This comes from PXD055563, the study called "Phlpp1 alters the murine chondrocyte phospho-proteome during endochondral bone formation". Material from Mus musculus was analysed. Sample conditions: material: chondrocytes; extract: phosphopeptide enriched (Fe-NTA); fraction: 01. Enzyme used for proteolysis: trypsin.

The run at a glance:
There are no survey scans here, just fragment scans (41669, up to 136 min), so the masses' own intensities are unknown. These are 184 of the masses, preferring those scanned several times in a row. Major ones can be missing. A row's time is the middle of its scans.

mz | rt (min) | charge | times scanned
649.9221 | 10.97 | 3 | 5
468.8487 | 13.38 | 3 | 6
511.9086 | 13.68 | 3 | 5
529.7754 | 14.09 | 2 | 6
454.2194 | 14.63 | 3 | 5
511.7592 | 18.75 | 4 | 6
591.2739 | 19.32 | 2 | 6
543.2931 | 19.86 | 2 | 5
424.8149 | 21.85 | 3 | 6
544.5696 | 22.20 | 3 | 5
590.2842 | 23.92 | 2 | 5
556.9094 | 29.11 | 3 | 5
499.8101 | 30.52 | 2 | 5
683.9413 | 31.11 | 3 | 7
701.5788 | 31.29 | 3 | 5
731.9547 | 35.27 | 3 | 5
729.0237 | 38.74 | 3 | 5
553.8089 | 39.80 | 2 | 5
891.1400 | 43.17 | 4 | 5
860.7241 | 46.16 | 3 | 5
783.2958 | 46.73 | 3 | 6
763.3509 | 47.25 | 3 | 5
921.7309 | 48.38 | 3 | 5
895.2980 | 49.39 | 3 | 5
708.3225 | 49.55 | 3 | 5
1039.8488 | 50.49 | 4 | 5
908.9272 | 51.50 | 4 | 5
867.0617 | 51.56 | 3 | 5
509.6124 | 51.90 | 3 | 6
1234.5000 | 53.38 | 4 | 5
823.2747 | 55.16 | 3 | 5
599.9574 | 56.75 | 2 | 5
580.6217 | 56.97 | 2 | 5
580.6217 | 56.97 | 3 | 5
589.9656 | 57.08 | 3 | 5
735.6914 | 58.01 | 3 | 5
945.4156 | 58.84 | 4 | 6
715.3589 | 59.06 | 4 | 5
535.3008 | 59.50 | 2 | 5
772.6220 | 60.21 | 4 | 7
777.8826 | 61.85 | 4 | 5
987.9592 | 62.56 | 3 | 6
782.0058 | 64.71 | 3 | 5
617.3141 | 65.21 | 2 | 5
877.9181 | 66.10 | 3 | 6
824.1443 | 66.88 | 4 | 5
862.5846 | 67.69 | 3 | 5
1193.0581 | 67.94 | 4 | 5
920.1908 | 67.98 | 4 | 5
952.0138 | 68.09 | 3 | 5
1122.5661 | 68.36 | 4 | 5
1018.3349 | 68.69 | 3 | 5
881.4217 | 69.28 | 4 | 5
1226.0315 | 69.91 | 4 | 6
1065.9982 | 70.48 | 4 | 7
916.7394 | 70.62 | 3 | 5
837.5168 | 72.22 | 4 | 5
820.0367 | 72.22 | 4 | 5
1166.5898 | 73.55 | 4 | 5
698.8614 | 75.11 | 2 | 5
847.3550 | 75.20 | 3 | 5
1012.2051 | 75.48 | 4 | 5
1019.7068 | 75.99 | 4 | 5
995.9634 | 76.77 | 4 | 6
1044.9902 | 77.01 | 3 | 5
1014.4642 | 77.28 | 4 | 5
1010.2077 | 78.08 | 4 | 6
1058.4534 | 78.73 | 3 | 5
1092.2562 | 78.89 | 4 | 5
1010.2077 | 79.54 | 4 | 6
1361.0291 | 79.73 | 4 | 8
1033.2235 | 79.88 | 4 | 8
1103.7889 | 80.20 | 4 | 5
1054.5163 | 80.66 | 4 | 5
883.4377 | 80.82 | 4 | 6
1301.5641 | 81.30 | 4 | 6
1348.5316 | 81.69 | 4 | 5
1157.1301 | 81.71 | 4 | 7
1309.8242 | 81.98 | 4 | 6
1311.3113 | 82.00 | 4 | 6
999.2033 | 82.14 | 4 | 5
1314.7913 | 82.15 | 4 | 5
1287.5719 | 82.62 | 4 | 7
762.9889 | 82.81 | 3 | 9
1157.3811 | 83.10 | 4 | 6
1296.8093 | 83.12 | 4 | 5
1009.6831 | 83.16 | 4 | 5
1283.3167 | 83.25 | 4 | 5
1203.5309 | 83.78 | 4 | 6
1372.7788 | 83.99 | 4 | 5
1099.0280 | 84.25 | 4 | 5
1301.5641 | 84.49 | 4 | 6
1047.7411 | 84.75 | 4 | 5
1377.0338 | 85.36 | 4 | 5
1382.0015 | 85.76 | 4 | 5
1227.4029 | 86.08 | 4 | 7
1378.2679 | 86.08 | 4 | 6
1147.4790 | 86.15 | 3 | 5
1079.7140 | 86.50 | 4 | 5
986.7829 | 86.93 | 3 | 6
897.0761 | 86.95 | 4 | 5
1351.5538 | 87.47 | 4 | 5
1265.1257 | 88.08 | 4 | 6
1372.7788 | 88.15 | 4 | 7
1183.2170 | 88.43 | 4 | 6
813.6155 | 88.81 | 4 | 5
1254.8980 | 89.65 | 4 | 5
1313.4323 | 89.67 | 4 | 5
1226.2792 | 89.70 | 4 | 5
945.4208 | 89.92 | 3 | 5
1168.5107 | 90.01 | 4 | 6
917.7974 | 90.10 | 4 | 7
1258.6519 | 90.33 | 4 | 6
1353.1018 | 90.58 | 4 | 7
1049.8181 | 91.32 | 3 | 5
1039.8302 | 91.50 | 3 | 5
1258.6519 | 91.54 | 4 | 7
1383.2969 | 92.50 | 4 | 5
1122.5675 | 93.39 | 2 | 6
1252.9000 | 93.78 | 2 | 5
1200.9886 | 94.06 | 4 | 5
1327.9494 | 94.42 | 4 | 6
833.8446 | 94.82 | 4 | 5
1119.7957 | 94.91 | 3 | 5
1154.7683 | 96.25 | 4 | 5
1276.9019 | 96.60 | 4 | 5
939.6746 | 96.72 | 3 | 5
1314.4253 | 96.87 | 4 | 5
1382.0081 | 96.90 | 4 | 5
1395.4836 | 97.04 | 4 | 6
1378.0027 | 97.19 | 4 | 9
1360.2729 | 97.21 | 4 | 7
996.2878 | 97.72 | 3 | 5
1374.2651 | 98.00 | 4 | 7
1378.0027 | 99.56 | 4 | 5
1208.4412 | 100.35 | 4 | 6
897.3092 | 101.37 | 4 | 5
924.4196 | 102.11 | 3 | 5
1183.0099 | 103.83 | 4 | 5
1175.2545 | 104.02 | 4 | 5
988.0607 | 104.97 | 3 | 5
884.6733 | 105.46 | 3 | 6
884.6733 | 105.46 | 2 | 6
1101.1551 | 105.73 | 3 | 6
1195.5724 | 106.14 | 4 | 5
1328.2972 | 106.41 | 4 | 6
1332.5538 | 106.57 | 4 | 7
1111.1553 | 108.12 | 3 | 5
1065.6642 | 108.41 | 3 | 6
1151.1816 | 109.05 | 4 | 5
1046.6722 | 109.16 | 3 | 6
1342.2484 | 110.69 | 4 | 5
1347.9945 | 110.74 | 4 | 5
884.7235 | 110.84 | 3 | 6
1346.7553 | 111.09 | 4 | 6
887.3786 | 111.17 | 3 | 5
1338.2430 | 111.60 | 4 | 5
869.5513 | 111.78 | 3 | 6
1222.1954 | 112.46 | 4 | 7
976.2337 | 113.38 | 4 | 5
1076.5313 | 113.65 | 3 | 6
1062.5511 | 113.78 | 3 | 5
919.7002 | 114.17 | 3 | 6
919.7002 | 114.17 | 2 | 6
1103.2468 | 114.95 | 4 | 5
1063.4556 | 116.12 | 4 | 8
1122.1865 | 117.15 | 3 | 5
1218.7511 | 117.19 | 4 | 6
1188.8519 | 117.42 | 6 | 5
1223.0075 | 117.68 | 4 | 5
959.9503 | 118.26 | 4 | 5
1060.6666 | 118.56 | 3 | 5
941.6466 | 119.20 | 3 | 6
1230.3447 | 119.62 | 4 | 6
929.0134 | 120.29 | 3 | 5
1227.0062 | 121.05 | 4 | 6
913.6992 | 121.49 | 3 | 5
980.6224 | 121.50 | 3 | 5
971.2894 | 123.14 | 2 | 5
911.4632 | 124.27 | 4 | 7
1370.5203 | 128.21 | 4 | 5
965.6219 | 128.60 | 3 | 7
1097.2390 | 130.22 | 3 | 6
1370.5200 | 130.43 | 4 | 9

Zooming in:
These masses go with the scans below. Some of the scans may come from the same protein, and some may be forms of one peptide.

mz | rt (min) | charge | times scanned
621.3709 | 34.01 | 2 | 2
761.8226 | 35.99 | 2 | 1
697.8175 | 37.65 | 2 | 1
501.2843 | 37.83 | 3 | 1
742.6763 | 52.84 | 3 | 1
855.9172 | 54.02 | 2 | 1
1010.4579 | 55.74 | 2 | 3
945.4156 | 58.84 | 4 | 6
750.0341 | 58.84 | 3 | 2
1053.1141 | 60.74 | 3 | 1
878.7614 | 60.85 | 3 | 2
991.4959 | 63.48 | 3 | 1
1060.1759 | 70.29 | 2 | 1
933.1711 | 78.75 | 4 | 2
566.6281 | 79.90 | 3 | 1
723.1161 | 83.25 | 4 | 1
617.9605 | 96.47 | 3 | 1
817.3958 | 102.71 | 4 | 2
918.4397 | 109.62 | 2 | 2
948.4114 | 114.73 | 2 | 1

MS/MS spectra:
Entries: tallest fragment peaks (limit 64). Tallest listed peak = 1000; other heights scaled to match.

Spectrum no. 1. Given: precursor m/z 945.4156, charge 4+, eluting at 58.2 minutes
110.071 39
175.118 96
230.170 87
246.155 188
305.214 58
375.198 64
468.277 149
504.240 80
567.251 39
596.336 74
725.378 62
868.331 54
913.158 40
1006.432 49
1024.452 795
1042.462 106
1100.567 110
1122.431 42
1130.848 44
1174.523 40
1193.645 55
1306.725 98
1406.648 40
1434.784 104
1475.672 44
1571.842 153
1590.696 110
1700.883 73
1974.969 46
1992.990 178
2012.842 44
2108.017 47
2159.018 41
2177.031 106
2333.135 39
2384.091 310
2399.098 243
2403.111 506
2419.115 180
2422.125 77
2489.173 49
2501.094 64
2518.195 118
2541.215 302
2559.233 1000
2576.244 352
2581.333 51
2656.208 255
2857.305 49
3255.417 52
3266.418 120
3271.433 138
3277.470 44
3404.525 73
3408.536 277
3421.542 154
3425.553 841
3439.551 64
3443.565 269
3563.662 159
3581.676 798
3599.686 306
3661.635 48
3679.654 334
Best hit: (+304.21)-YQEDS(+79.97)DPERS(+79.97)DYEEHQLQK(+304.21)EEEAR 99%
Source protein: RNA demethylase ALKBH5 (Alkbh5, Q3TSG4)
Fragment ions: {"y18-98": 2559.233, "b6-98": 1024.452, "y2": 246.155, "y13": 1992.990, "y10": 1571.842, "b1": 468.277, "y15-98": 2177.031, "y9": 1434.784, "y8": 1306.725, "y1": 175.118, "y4": 504.240, "b2": 596.336, "y11": 1700.883, "y3": 375.198, "b3": 725.378, "tag ion": 305.214, "y7": 1193.645, "y14": 2108.017, "y13-18": 1974.969, "b6": 1122.431, "b9-98": 1406.648, "immonium H": 110.071, "y16-98": 2333.135}

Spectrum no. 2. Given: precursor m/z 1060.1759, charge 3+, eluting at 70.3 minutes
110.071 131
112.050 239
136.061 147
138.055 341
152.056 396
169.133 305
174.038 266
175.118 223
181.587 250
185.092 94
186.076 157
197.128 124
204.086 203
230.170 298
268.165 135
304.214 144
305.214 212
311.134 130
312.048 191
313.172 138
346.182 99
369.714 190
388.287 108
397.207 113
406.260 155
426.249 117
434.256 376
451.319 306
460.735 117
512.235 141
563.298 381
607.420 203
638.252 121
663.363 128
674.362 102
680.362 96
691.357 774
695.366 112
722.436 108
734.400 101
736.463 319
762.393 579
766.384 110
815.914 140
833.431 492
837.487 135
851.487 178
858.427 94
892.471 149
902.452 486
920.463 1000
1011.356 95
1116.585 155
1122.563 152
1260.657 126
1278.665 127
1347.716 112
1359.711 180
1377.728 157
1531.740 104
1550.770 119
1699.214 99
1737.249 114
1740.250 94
Best hit: (+304.21)-EEQAASPVAEDVGDVGVSS(+79.97)DDEK(+304.21)R with an M+1 precursor 50% / (+304.21)-EEQAASPVAEDVGDVGVS(+79.97)SDDEK(+304.21)R with an M+1 precursor 45%
Source protein: Phosphatidate phosphatase LPIN2 (Lpin2, Q99PI5)
Fragment ions (best match): {"b6": 920.463, "b3": 691.357, "b4": 762.393, "b5": 833.431, "b6-18": 902.452, "b2": 563.298, "b1": 434.256, "y3": 736.463, "int PV-28": 169.133, "y1": 175.118, "tag ion": 305.214, "y2": 607.420, "y4": 851.487, "y10-98": 1377.728, "b8": 1116.585, "a1": 406.260, "y7-98": 1122.563, "a6": 892.471, "y2^2": 304.214, "int PVAED": 512.235, "int PVA": 268.165, "a3": 663.363, "y9-98": 1278.665, "int PV": 197.128, "y4^2": 426.249, "int PVAE": 397.207, "a4": 734.400, "int SP": 185.092}

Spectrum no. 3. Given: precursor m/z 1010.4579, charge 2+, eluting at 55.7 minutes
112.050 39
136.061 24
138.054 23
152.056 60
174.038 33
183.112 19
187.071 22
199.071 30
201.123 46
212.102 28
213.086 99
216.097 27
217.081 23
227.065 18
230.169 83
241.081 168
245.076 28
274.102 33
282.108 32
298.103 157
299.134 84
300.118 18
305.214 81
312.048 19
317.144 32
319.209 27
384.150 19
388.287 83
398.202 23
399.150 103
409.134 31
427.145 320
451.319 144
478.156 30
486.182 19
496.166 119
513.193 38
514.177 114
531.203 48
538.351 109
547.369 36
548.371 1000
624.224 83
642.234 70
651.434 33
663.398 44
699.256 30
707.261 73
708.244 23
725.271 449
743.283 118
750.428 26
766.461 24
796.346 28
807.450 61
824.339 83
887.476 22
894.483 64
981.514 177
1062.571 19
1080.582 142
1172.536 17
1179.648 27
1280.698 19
Best hit: (+42.01)-S(+79.97)EGESQTVVSSGSDPK(+304.21) 99%
Source protein: Nuclear receptor-binding protein (Nrbp1, Q99J45)
Fragment ions: {"y2": 548.371, "b4-98": 427.145, "y7": 981.514, "b2-98": 241.081, "b3-98": 298.103, "y1": 451.319, "y8": 1080.582, "b7-98": 743.283, "b5-98": 514.177, "int DP": 213.086, "int SQT-18": 299.134, "tag ion": 305.214, "b6-98": 642.234, "y6": 894.483, "y5": 807.450, "int TV": 201.123, "y3": 663.398, "int GES": 274.102, "int SDP-18": 282.108, "int SQT": 317.144, "int ES-18": 199.071, "y9": 1179.648, "int SQ": 216.097, "y4": 750.428, "int ES": 217.081, "int EG": 187.071, "y10": 1280.698, "y8-18": 1062.571, "int TV-18": 183.112, "int SDP": 300.118}

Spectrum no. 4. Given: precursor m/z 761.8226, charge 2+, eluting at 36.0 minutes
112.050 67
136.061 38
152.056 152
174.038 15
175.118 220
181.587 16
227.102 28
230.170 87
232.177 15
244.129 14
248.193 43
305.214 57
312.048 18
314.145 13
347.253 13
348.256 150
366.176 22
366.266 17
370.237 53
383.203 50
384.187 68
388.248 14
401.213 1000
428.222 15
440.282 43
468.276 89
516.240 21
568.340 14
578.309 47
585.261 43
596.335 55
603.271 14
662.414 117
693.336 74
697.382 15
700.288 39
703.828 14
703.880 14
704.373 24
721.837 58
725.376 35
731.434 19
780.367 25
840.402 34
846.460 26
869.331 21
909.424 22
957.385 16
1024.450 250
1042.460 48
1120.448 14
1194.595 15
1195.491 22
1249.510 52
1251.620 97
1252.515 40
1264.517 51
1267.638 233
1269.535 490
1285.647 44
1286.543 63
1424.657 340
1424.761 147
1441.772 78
Against scan 1, the neutral mass is about 2256.00 Da lighter. Shared peaks include that scan's b1, b2, b3 and y1.
Best hit: (+304.21)-YQEDS(+79.97)DPER 99%
Source protein: RNA demethylase ALKBH5 (Alkbh5, Q3TSG4)
Fragment ions: {"y3": 401.213, "b6-98": 1024.450, "y1": 175.118, "b1": 468.276, "y3-17": 384.187, "tag ion": 305.214, "b2": 596.335, "y3-18": 383.203, "a1": 440.282, "y5-98": 585.261, "y6-98": 700.288, "b3": 725.376, "b4": 840.402, "b5-98": 909.424, "y4": 516.240, "y8-98": 957.385, "a3": 697.382, "a2": 568.340}

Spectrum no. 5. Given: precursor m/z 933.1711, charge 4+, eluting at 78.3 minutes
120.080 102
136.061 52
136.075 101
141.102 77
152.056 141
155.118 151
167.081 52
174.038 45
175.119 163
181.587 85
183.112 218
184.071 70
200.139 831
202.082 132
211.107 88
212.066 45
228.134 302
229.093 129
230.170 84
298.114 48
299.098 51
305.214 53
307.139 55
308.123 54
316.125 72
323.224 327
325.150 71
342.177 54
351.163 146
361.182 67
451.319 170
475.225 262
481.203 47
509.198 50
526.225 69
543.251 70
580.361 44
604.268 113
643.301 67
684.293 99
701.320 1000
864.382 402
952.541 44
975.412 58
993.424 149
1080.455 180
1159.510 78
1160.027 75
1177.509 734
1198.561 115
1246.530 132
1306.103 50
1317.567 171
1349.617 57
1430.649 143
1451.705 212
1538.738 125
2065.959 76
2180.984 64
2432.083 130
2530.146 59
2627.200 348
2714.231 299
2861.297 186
Best hit: (+304.21)-NLNNSNLFSPVNHDSEDLAS(+79.97)PSEYPENGER 90%
Source protein: Nuclear pore complex protein Nup98-Nup96 (Nup98, Q6PFD9)
Fragment ions: {"y6": 701.320, "int LN-28": 200.139, "y10": 1177.509, "y7": 864.382, "int LN": 228.134, "y4": 475.225, "y9": 1080.455, "y12-98": 1317.567, "y1": 175.119, "y8": 993.424, "y6^2": 351.163, "y13-98": 1430.649, "int NS": 202.082, "y11-98": 1246.530, "int NN": 229.093, "y5": 604.268, "immonium F": 120.080, "immonium Y": 136.075, "y6-17": 684.293, "int NNS": 316.125, "int NS-18": 184.071, "y3": 361.182, "y8-18": 975.412, "int LNN": 342.177, "tag ion": 305.214, "int NNS-18": 298.114}

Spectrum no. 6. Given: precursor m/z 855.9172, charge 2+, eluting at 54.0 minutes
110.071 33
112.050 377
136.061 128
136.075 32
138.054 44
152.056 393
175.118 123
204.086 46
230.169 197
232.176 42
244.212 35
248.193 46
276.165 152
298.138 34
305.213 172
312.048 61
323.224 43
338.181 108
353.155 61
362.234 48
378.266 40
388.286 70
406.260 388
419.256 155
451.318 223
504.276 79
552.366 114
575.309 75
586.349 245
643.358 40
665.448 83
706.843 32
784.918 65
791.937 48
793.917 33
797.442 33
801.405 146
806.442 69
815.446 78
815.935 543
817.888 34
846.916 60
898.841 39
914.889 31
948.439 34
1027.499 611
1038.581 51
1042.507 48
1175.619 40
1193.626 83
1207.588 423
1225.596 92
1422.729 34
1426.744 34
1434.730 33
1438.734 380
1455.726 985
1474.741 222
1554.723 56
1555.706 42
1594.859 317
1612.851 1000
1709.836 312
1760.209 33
Best hit: (+304.21)-TPT(+79.97)PEPAEVETR 98%
Source protein: Nuclear receptor-binding protein (Nrbp1, Q99J45)
Fragment ions: {"y9": 1027.499, "y11-98": 1207.588, "b1": 406.260, "b11-98": 1438.734, "b3-98": 586.349, "tag ion": 305.213, "y2": 276.165, "y7": 801.405, "y1": 175.118, "y4": 504.276, "a1": 378.266, "int EPA": 298.138}

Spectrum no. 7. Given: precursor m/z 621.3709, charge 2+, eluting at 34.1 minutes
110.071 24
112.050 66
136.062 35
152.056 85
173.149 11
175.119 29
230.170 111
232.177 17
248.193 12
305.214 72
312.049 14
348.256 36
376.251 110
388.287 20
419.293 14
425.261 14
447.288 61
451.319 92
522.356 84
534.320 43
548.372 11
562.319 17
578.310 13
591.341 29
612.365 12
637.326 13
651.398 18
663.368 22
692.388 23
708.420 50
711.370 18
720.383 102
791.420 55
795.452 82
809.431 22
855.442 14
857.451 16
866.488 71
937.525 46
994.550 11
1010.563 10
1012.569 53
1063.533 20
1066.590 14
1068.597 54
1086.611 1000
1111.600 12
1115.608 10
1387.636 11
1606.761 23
Best hit: (+304.21)-AASGEAK(+304.21) 90%
Fragment ions: {"b1": 376.251, "b5": 720.383, "y1": 451.319, "y2": 522.356, "y5": 795.452, "tag ion": 305.214, "y6": 866.488, "b2": 447.288, "b6": 791.420, "y4": 708.420, "b3": 534.320, "a1": 348.256, "b4": 591.341, "a5": 692.388, "y3": 651.398, "a2": 419.293, "precursor-18^2": 612.365}

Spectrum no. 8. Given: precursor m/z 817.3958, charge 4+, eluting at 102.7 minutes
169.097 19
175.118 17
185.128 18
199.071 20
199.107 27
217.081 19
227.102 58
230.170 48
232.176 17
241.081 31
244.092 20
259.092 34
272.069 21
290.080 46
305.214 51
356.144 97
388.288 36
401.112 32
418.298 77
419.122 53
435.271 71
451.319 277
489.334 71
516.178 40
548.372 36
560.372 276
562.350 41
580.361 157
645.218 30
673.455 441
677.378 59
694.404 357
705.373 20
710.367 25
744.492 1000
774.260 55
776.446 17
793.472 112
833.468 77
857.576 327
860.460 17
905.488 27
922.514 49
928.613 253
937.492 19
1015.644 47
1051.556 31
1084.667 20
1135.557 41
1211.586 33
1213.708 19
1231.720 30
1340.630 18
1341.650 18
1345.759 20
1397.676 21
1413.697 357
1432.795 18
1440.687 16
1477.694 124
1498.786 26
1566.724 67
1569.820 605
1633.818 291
Best hit: (+304.21)-LAALALASSENSST(+79.97)PEEC(+57.02)EEVNEK(+304.21) 55% / (+304.21)-LAALALASSENSS(+79.97)TPEEC(+57.02)EEVNEK(+304.21) 35% / (+304.21)-LAALALASSENS(+79.97)STPEEC(+57.02)EEVNEK(+304.21) 5%
Source protein: Nucleolar protein 56 (Nop56, Q9D6Z1)
Fragment ions (best match): {"b5": 744.492, "b4": 673.455, "y3": 694.404, "b6": 857.576, "y1": 451.319, "b3": 560.372, "b7": 928.613, "y2": 580.361, "y4": 793.472, "int PEE": 356.144, "b1": 418.298, "b2": 489.334, "y10": 1566.724, "y3-17": 677.378, "int PE": 227.102, "int PEEC(+57.02)EE": 774.260, "int EEC(+57.02)": 419.122, "tag ion": 305.214, "y5": 922.514, "b8": 1015.644, "int EC(+57.02)": 290.080, "y2-18": 562.350, "int PEEC(+57.02)": 516.178, "int EE": 259.092, "y7": 1211.586, "int EEC(+57.02)-18": 401.112, "int EE-18": 241.081, "y6": 1051.556, "int PEEC(+57.02)E": 645.218, "b10": 1231.720, "y5-17": 905.488, "int PE-28": 199.107, "int EC(+57.02)-18": 272.069, "b11": 1345.759, "b9-18": 1084.667, "int SE-18": 199.071, "int EN": 244.092, "int SE": 217.081, "b10-18": 1213.708, "y8": 1340.630, "b12": 1432.795, "int AL": 185.128, "y4-17": 776.446}

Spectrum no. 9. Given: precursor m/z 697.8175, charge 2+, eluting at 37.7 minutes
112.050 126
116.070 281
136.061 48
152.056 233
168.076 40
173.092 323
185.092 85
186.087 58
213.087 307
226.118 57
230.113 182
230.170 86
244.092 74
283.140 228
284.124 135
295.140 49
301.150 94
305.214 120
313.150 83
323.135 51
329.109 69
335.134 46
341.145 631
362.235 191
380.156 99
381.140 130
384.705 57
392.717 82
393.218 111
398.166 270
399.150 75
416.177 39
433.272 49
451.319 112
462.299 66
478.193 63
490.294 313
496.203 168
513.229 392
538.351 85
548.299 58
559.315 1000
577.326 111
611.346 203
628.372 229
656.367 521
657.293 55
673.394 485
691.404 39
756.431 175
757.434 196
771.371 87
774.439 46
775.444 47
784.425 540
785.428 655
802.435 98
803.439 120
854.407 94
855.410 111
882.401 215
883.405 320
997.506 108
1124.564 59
Best hit: (+304.21)-GQS(+79.97)PQPDQGP 99%
Source protein: Retinoic acid receptor gamma (Rarg, P18911)
Fragment ions: {"b3-98": 559.315, "int QPD": 341.145, "b5-98": 784.425, "b4-98": 656.367, "y5": 513.229, "y2": 173.092, "b2": 490.294, "int PD": 213.087, "y1": 116.070, "y4-18": 398.166, "y3-18": 283.140, "b5": 882.401, "b1": 362.235, "y5-17": 496.203, "y3-17": 284.124, "tag ion": 305.214, "y3": 301.150, "a5": 854.407, "int PD-28": 185.092, "y4-17": 399.150, "int DQ": 244.092, "a2": 462.299, "b8-98": 1124.564, "int QG": 186.087, "int PQ": 226.118, "b3": 657.293, "y4": 416.177}

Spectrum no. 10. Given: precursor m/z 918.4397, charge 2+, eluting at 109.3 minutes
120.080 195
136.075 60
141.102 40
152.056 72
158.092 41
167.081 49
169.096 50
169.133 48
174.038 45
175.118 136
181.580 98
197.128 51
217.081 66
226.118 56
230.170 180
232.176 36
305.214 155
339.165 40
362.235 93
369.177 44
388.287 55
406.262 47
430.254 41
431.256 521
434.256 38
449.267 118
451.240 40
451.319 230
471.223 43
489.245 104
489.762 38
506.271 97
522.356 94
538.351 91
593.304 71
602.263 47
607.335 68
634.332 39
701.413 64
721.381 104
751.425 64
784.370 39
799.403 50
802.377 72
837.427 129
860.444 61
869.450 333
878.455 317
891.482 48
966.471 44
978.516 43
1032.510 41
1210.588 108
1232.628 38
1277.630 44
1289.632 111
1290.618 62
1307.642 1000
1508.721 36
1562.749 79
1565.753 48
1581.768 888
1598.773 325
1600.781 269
Best hit: (+304.21)-GS(+79.97)PPFEMLSPSFR 99%
Source protein: Retinoic acid receptor gamma (Rarg, P18911)
Fragment ions: {"y11": 1307.642, "b2-98": 431.256, "precursor-98^2": 869.450, "immonium F": 120.080, "tag ion": 305.214, "y1": 175.118, "y7": 837.427, "y11-18": 1289.632, "y10": 1210.588, "y4-17": 489.245, "y4": 506.271, "b1": 362.235, "y5": 593.304, "y11-17": 1290.618, "int PPFEM": 602.263, "y8": 966.471, "int PPFE": 471.223, "y1-17": 158.092, "b7-98": 1032.510, "b9-98": 1232.628}

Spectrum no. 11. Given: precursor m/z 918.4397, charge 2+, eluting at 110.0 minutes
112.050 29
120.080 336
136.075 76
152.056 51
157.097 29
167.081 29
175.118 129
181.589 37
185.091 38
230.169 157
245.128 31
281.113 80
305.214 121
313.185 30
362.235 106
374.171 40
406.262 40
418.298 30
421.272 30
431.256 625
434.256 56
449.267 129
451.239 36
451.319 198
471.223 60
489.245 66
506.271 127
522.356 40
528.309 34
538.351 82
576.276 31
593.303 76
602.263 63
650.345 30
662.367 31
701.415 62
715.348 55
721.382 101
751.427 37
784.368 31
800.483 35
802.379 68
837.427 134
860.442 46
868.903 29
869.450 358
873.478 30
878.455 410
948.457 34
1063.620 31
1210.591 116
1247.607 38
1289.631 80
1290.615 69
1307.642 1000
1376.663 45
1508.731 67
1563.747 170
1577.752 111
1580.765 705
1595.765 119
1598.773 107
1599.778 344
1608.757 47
Same precursor as scan 10. Shared peaks include scan 10's b1, y1, y4, y5, y7, y10 and y11.
Best hit: (+304.21)-GS(+79.97)PPFEMLSPSFR 99%
Source protein: Retinoic acid receptor gamma (Rarg, P18911)
Fragment ions: {"y11": 1307.642, "b2-98": 431.256, "precursor-98^2": 869.450, "immonium F": 120.080, "y7": 837.427, "y1": 175.118, "y4": 506.271, "tag ion": 305.214, "y10": 1210.591, "b1": 362.235, "y11-18": 1289.631, "y5": 593.303, "y11-17": 1290.615, "y4-17": 489.245, "int PPFEM": 602.263, "int PPFE": 471.223, "int PPFEML": 715.348, "y12-98": 1376.663, "int PFE": 374.171, "int SP": 185.091, "y8-18": 948.457, "b3-98": 528.309, "int PF": 245.128, "y5-17": 576.276, "int SP-18": 167.081, "int SP-28": 157.097}

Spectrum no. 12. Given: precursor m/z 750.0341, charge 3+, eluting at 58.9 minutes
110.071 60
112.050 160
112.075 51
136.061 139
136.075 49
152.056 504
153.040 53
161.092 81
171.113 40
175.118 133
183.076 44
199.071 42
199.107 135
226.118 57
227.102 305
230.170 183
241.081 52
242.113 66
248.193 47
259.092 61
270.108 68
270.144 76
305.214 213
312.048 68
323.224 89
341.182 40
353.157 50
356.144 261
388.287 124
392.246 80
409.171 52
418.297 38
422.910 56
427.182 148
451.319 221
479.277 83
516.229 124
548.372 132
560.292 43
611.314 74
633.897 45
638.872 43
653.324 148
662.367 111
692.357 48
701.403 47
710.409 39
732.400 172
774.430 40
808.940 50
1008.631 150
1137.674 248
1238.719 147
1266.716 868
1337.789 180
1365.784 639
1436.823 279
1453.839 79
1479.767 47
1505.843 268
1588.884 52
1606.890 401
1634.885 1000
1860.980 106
Best hit: (+304.21)-SSPK(+304.21)EEVAS(+79.97)EPEEAA 99%
Source protein: Nucleolar protein 56 (Nop56, Q9D6Z1)
Fragment ions: {"b10-98": 1634.885, "b6": 1266.716, "b7": 1365.784, "int EP": 227.102, "b8": 1436.823, "b9-98": 1505.843, "int EPE": 356.144, "b5": 1137.674, "tag ion": 305.214, "a7": 1337.789, "b4": 1008.631, "int PEEA": 427.182, "a6": 1238.719, "int EP-28": 199.107, "y5": 516.229, "b12-98": 1860.980, "b2": 479.277, "y2": 161.092, "b1": 392.246, "int EE": 259.092, "int EE-18": 241.081, "int VA": 171.113}

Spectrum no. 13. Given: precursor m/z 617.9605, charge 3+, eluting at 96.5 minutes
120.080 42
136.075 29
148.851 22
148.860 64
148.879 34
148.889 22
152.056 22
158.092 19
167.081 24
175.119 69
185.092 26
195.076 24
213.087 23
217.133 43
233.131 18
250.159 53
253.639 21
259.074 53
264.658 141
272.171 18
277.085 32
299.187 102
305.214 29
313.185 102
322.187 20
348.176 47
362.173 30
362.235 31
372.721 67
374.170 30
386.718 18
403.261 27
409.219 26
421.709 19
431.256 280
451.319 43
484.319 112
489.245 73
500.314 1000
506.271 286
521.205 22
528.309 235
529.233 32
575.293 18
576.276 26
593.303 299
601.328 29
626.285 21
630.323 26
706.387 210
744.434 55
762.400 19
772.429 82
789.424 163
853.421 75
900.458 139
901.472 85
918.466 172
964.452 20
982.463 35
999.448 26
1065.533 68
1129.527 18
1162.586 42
Relative to scan 10, this peptide measures about 15.99 Da heavier. Shared peaks include that scan's b1, y1, y4 and y5. Moved by the same mass: scan 10's y7 to 853.421, y8 to 982.463.
Best hit: (+304.21)-GS(+79.97)PPFEM(+15.99)LSPSFR 99%
Source protein: Retinoic acid receptor gamma (Rarg, P18911)
Fragment ions: {"y5": 593.303, "y4": 506.271, "b2-98": 431.256, "b3-98": 528.309, "y6": 706.387, "y8-64": 918.466, "y7-64": 789.424, "b6-98": 901.472, "b5-98": 772.429, "y7": 853.421, "y4-17": 489.245, "y1": 175.119, "y9-64": 1065.533, "int EM(+15.99)-18": 259.074, "immonium F": 120.080, "y10-64": 1162.586, "y8": 982.463, "b2": 529.233, "int EM(+15.99)": 277.085, "b1": 362.235, "int PFE": 374.170, "tag ion": 305.214, "y5-17": 576.276, "b6": 999.448, "y3": 409.219, "int SP": 185.092, "int SP-18": 167.081, "int PFEM(+15.99)": 521.205, "b3": 626.285, "y4^2": 253.639, "y8-18": 964.452, "y2": 322.187, "y1-17": 158.092, "y5-18": 575.293, "y9": 1129.527}

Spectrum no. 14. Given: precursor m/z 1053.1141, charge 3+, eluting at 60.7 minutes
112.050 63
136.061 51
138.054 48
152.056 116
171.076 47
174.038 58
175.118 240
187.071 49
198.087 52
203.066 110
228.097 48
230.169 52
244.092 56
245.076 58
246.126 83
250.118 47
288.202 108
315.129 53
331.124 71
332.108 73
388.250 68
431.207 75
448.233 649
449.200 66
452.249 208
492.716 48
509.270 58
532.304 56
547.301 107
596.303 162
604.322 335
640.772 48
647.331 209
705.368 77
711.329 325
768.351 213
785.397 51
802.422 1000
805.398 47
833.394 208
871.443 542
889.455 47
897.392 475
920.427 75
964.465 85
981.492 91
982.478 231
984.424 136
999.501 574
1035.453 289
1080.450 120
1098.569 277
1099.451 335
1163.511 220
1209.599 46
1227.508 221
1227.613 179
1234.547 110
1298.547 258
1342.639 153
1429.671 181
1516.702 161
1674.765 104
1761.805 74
Best hit: (+304.21)-M(+15.99)GSDGESDQASGTSSDEVQS(+79.97)PTGVC(+57.02)LR 99%
Source protein: Cyclin-dependent kinase 17 (Cdk17, Q8K0D0)
Fragment ions: {"y7": 802.422, "y3": 448.233, "y9-98": 999.501, "y8-98": 871.443, "b6": 897.392, "b8": 1099.451, "y5": 604.322, "b4": 711.329, "b8-64": 1035.453, "y10-98": 1098.569, "b10": 1298.547, "y1": 175.118, "b9": 1227.508, "b9-64": 1163.511, "b5": 768.351, "b4-64": 647.331, "b6-64": 833.394, "b1": 452.249, "y13-98": 1429.671, "y11-98": 1227.613, "b3": 596.303, "y14-98": 1516.702, "y12-98": 1342.639, "b7": 984.424, "y9-17": 1080.450, "b10-64": 1234.547, "int SD": 203.066, "y2": 288.202, "y4": 547.301, "y16-98": 1674.765, "y6": 705.368, "y3-17": 431.207, "b7-64": 920.427, "y17-98": 1761.805, "int ESD": 332.108, "int SDQ": 331.124, "b2": 509.270, "int DE": 245.076, "b3-64": 532.304, "int DQ": 244.092, "int DQA": 315.129, "y7-17": 785.397, "int GE": 187.071}

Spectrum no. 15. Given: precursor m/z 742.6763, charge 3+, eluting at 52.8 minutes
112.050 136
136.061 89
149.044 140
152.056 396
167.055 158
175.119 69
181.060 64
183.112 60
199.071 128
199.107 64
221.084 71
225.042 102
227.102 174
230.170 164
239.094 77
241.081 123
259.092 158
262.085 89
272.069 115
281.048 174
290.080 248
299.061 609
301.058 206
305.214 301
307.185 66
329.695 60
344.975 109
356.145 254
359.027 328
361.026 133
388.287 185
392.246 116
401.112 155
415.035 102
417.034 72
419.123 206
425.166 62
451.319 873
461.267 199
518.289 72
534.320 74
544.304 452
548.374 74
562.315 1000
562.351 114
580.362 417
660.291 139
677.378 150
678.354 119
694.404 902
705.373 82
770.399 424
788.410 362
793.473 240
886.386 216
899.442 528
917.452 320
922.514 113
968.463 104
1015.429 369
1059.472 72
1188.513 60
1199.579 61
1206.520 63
Best hit: (+304.21)-SS(+79.97)TPEEC(+57.02)EEVNEK(+304.21) 65% / (+304.21)-SST(+79.97)PEEC(+57.02)EEVNEK(+304.21) 35%
Source protein: Nucleolar protein 56 (Nop56, Q9D6Z1)
Fragment ions (best match): {"b3-98": 562.315, "y3": 694.404, "y1": 451.319, "y2": 580.362, "b6": 1015.429, "b5-98": 788.410, "b6-98": 917.452, "tag ion": 305.214, "int PEE": 356.145, "int EC(+57.02)": 290.080, "y4": 793.473, "b5": 886.386, "int EEC(+57.02)": 419.123, "b2-98": 461.267, "int PE": 227.102, "int EE": 259.092, "int EEC(+57.02)-18": 401.112, "y3-17": 677.378, "b3": 660.291, "int EE-18": 241.081, "b1": 392.246, "int EC(+57.02)-18": 272.069, "y2-18": 562.351, "y5": 922.514, "int EC(+57.02)-28": 262.085, "int TP": 199.107, "b8-98": 1206.520}

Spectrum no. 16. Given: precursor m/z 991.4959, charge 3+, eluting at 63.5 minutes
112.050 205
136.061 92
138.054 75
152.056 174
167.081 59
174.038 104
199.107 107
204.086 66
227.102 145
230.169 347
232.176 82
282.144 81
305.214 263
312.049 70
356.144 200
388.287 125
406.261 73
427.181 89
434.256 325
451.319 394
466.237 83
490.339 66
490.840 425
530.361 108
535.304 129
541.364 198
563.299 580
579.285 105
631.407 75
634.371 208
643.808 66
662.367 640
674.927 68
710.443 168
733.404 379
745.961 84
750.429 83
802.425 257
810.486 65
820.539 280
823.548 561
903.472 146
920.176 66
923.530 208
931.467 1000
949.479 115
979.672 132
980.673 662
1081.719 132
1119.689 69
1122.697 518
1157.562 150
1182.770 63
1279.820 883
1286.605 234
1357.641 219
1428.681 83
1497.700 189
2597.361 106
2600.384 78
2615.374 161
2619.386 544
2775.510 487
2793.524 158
Best hit: (+304.21)-EEVAS(+79.97)EPEEAAS(+79.97)PTTPK(+304.21)K(+304.21) 99%
Source protein: Nucleolar protein 56 (Nop56, Q9D6Z1)
Fragment ions: {"b6-98": 931.467, "y6": 1279.820, "y3": 980.673, "b3": 662.367, "b2": 563.299, "y3^2": 490.840, "y1": 451.319, "b4": 733.404, "b1": 434.256, "tag ion": 305.214, "b5-98": 802.425, "b9-98": 1286.605, "b10-98": 1357.641, "a3": 634.371, "y12-98^2": 923.530, "int EPE": 356.144, "y4^2": 541.364, "y8-98^2": 710.443, "b8-98": 1157.562, "int EP": 227.102, "y4": 1081.719, "a2": 535.304, "int PK(+304.21)": 530.361, "int PT": 199.107, "int PEEA": 427.181, "y9-98^2": 745.961, "y8-18^2": 750.429, "b11-98": 1428.681, "y6-18^2": 631.407, "a1": 406.261, "y7-98^2": 674.927, "y10-98^2": 810.486, "y5": 1182.770}

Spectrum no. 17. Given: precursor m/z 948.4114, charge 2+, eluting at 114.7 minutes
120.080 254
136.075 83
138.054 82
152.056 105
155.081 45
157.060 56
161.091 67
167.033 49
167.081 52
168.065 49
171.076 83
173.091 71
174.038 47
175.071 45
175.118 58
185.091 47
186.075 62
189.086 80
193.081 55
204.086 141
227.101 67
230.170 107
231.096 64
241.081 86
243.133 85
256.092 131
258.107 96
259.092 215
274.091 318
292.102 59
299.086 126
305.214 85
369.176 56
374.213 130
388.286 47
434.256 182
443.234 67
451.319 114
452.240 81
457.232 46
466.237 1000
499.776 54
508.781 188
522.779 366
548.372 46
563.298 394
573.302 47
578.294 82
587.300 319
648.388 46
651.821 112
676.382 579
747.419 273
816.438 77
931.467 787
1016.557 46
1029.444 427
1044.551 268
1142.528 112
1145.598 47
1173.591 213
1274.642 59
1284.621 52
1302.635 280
Best hit: (+304.21)-EELAS(+79.97)DLEEMATSS 99%
Source protein: Nucleolar protein 56 (Nop56, Q9D6Z1)
Fragment ions: {"b6-98": 931.467, "b3": 676.382, "b6": 1029.444, "b2": 563.298, "b9-98": 1302.635, "b4": 747.419, "b7-98": 1044.551, "b8-98": 1173.591, "b1": 434.256, "b7": 1142.528, "tag ion": 305.214, "b5-98": 816.438, "y2": 193.081, "a3": 648.388, "y2-18": 175.071}

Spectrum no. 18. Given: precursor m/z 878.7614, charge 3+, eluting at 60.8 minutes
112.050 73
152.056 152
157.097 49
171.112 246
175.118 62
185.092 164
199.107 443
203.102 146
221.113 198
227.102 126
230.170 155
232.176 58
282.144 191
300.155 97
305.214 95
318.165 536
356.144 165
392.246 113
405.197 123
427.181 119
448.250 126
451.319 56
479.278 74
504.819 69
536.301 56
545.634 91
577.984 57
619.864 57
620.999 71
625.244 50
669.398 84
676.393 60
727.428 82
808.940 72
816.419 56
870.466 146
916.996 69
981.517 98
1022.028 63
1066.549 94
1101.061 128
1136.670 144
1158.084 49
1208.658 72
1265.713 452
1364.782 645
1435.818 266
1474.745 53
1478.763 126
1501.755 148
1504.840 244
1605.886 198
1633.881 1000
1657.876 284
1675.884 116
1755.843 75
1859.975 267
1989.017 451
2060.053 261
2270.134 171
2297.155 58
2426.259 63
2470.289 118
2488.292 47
Best hit: (+304.21)-SSPK(+304.21)EEVAS(+79.97)EPEEAASPTT 75% / (+304.21)-SSPK(+304.21)EEVASEPEEAAS(+79.97)PTT 15%
Source protein: Nucleolar protein 56 (Nop56, Q9D6Z1)
Fragment ions (best match): {"y3": 318.165, "y2": 221.113, "y2-18": 203.102, "y4": 405.197, "b1": 392.246, "y3-18": 300.155, "tag ion": 305.214, "b15-98^2": 1066.549, "b2": 479.278, "b4^2": 504.819}

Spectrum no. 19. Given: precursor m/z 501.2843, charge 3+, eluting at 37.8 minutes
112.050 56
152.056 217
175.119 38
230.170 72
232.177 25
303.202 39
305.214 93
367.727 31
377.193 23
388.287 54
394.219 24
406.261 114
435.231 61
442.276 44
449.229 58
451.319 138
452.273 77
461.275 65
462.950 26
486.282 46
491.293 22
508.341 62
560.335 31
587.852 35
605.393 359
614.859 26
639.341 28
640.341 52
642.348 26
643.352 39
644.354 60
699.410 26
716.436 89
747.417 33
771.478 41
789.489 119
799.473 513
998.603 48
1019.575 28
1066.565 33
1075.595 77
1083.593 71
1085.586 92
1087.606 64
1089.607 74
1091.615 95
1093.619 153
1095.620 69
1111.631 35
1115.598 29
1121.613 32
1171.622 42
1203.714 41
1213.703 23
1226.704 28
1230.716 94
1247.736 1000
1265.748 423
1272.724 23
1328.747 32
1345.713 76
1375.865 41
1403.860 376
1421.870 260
Best hit: (+304.21)-TPGRT(+79.97)PGK(+304.21) 99%
Source protein: Cell division cycle protein 20 homolog (Cdc20, Q9JJ66)
Fragment ions: {"b5-98": 799.473, "y3": 605.393, "y1": 451.319, "b1": 406.261, "tag ion": 305.214, "b4": 716.436, "y2": 508.341, "b5^2": 449.229, "y7-98": 998.603, "y3^2": 303.202, "b3": 560.335, "b4-17": 699.410}

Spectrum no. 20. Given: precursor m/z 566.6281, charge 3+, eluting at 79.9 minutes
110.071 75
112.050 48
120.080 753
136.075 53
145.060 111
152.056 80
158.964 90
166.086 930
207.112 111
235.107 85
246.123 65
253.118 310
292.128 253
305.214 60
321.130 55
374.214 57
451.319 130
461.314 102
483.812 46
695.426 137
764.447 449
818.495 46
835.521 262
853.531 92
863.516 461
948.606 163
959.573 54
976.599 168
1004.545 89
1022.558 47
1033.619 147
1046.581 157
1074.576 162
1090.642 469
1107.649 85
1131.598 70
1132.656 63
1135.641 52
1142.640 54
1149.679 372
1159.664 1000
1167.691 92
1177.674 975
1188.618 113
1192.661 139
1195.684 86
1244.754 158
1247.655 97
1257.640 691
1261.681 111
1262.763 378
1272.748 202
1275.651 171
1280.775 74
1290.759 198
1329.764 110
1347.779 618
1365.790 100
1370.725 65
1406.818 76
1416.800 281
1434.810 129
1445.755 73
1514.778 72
Best hit: (+304.21)-RPHS(+79.97)VIGGSLGSF 99%
Source protein: Cyclin-dependent kinase 17 (Cdk17, Q8K0D0)
Fragment ions: {"b9-98": 1177.674, "y1": 166.086, "immonium F": 120.080, "b9-18": 1257.640, "b11-98": 1347.779, "b8-98": 1090.642, "b5-98": 863.516, "b4-98": 764.447, "y2": 253.118, "y3-18": 292.128, "b10-98": 1290.759, "b9": 1275.651, "b6-98": 976.599, "b6": 1074.576, "a6": 1046.581, "b7-98": 1033.619, "b3": 695.426, "b12-98": 1434.810, "b8": 1188.618, "int GS": 145.060, "b1": 461.314, "a9": 1247.655, "y2-18": 235.107, "immonium H": 110.071, "b11": 1445.755, "b12-18": 1514.778, "b7": 1131.598, "b10-18": 1370.725, "tag ion": 305.214}

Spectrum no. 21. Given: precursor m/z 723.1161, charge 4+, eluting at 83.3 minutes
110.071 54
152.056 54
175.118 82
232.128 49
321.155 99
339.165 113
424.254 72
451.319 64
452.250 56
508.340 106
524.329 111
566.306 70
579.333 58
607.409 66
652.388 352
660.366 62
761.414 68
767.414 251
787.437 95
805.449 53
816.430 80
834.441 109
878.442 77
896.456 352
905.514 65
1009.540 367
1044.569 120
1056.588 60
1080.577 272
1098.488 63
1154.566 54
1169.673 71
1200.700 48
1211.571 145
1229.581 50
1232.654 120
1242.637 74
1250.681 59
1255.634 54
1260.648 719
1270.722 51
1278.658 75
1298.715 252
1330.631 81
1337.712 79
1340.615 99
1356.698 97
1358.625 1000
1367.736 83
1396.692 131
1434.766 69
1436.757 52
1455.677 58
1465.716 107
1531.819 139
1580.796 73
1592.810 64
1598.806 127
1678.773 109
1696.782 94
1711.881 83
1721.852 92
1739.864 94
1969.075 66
Best hit: (+304.21)-RQESGS(+79.97)SLEPPSGLALEDGAHVLR 70% / (+304.21)-RQES(+79.97)GSSLEPPSGLALEDGAHVLR 15% / (+304.21)-RQESGSS(+79.97)LEPPSGLALEDGAHVLR 10%
Source protein: Trafficking protein particle complex subunit 10 (Trappc10, Q3TLI0)
Fragment ions (best match): {"b9": 1358.625, "b9-98": 1260.648, "y9": 1009.540, "y6": 652.388, "y8": 896.456, "y10": 1080.577, "y7": 767.414, "b8-18": 1211.571, "y15": 1531.819, "b13-98": 1598.806, "int PPSG": 339.165, "y4": 524.329, "b13-18": 1678.773, "b9-18": 1340.615, "b4-18": 787.437, "b13": 1696.782, "b14-98": 1711.881, "y1": 175.118, "a9": 1330.631, "y13": 1337.712, "y8-18": 878.442, "b8-98^2": 566.306, "y14": 1434.766, "b7-18": 1098.488, "y12": 1250.681, "b10": 1455.677, "int PPSGL": 452.250, "immonium H": 110.071, "b4": 805.449, "b8": 1229.581}

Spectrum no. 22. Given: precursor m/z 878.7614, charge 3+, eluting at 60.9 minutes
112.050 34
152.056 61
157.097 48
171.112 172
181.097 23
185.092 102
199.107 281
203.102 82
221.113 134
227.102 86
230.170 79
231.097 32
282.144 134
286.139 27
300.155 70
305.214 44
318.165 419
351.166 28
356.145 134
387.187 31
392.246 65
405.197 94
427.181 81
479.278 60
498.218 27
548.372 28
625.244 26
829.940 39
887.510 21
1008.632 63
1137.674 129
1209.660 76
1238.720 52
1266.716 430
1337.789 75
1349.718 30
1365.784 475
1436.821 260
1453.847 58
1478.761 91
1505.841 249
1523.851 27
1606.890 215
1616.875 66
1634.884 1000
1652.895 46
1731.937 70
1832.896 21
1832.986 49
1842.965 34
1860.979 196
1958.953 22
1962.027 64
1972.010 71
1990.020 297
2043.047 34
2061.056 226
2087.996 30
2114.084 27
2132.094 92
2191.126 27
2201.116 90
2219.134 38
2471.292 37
Compared with scan 12, this peptide measures about 386.18 Da heavier. Recurring here: scan 12's b1, b2, b4, b5, b6, b7 and b8.
Best hit: (+304.21)-SSPK(+304.21)EEVAS(+79.97)EPEEAASPTT 95% / (+304.21)-SSPK(+304.21)EEVASEPEEAAS(+79.97)PTT 5%
Source protein: Nucleolar protein 56 (Nop56, Q9D6Z1)
Fragment ions (best match): {"b10-98": 1634.884, "b7": 1365.784, "b6": 1266.716, "y3": 318.165, "b13-98": 1990.020, "int PT": 199.107, "b8": 1436.821, "b9-98": 1505.841, "b14-98": 2061.056, "b12-98": 1860.979, "int VA": 171.112, "y2": 221.113, "int EPE": 356.145, "b5": 1137.674, "int SP": 185.092, "y4": 405.197, "b15-98": 2132.094, "int EP": 227.102, "y2-18": 203.102, "int PEEA": 427.181, "a7": 1337.789, "b11-98": 1731.937, "y3-18": 300.155, "b1": 392.246, "b4": 1008.632, "b2": 479.278, "a6": 1238.720, "int SP-28": 157.097, "tag ion": 305.214, "b16-98": 2219.134, "y4-18": 387.187, "b13": 2087.996, "int PEEAA": 498.218, "int SPT": 286.139, "int PT-18": 181.097, "b12": 1958.953, "int PK(+304.21)EEV": 887.510}

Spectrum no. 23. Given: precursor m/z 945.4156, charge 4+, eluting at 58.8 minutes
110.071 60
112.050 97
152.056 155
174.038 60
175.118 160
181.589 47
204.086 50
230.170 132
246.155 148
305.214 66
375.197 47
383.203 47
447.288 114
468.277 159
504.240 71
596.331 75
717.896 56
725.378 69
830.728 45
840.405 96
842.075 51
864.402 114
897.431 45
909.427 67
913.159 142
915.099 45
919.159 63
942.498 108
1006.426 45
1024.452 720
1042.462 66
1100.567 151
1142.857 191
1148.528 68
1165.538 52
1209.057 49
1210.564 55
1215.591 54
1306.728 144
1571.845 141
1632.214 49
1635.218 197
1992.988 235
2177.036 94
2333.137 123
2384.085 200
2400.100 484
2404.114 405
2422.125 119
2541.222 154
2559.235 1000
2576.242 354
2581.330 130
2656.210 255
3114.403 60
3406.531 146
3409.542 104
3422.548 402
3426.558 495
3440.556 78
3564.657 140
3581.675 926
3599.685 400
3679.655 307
Same precursor as scan 1. Shared peaks include scan 1's b3, y1, y2, y3, y4, y8, y10 and y13.
Best hit: (+304.21)-YQEDS(+79.97)DPERS(+79.97)DYEEHQLQK(+304.21)EEEAR 99%
Source protein: RNA demethylase ALKBH5 (Alkbh5, Q3TSG4)
Fragment ions: {"y18-98": 2559.235, "b6-98": 1024.452, "y13": 1992.988, "y1": 175.118, "b1": 468.277, "y2": 246.155, "y8": 1306.728, "y10": 1571.845, "y16-98": 2333.137, "b4": 840.405, "y15-98": 2177.036, "b2": 596.331, "y4": 504.240, "b3": 725.378, "b5-98": 909.427, "tag ion": 305.214, "immonium H": 110.071, "y9^2": 717.896, "y3": 375.197, "int PER": 383.203}

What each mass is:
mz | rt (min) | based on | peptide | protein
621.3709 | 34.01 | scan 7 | (+304.21)-AASGEAK(+304.21) | -
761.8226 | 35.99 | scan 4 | (+304.21)-YQEDS(+79.97)DPER | Alkbh5
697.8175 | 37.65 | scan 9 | (+304.21)-GQS(+79.97)PQPDQGP | Rarg
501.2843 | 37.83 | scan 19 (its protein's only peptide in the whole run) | (+304.21)-TPGRT(+79.97)PGK(+304.21) | Cdc20 (rests on one peptide)
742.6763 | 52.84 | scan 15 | (+304.21)-SS(+79.97)TPEEC(+57.02)EEVNEK(+304.21) (site uncertain) | Nop56
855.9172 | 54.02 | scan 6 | (+304.21)-TPT(+79.97)PEPAEVETR | Nrbp1
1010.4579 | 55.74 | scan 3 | (+42.01)-S(+79.97)EGESQTVVSSGSDPK(+304.21) | Nrbp1
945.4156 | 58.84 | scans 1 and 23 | (+304.21)-YQEDS(+79.97)DPERS(+79.97)DYEEHQLQK(+304.21)EEEAR | Alkbh5
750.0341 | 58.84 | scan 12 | (+304.21)-SSPK(+304.21)EEVAS(+79.97)EPEEAA | Nop56
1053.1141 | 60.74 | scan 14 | (+304.21)-M(+15.99)GSDGESDQASGTSSDEVQS(+79.97)PTGVC(+57.02)LR | Cdk17
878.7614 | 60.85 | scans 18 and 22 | (+304.21)-SSPK(+304.21)EEVAS(+79.97)EPEEAASPTT (site uncertain) | Nop56
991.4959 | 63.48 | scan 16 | (+304.21)-EEVAS(+79.97)EPEEAAS(+79.97)PTTPK(+304.21)K(+304.21) | Nop56
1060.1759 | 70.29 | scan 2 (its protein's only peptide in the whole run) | (+304.21)-EEQAASPVAEDVGDVGVSS(+79.97)DDEK(+304.21)R with an M+1 precursor (site uncertain) | Lpin2 (rests on one peptide)
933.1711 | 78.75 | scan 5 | (+304.21)-NLNNSNLFSPVNHDSEDLAS(+79.97)PSEYPENGER | Nup98
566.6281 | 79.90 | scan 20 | (+304.21)-RPHS(+79.97)VIGGSLGSF | Cdk17
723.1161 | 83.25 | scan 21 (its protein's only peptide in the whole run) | (+304.21)-RQESGS(+79.97)SLEPPSGLALEDGAHVLR (site uncertain) | Trappc10 (rests on one peptide)
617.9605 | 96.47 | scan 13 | (+304.21)-GS(+79.97)PPFEM(+15.99)LSPSFR | Rarg
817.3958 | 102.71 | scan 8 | (+304.21)-LAALALASSENSST(+79.97)PEEC(+57.02)EEVNEK(+304.21) (site uncertain) | Nop56
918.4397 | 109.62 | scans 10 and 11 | (+304.21)-GS(+79.97)PPFEMLSPSFR | Rarg
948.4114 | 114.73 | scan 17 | (+304.21)-EELAS(+79.97)DLEEMATSS | Nop56

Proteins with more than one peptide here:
- Scans 1, 4 and 23: 2 peptides of RNA demethylase ALKBH5 (Alkbh5, Q3TSG4). These scans cover residues 61-84 of its 395 residues.
- Scans 3 and 6: 2 peptides of Nuclear receptor-binding protein (Nrbp1, Q99J45). These scans cover residues 2-17 and 431-442 of its 535 residues.
- Scans 8, 12, 15, 16, 17, 18 and 22: 6 peptides of Nucleolar protein 56 (Nop56, Q9D6Z1). These scans cover residues 454-477, 509-522 and 528-549 of its 580 residues.
- Scans 9, 10, 11 and 13: 2 peptides of Retinoic acid receptor gamma (Rarg, P18911). These scans cover residues 35-47 and 449-458 of its 458 residues.
- Scans 14 and 20: 2 peptides of Cyclin-dependent kinase 17 (Cdk17, Q8K0D0). These scans cover residues 72-84 and 103-129 of its 523 residues.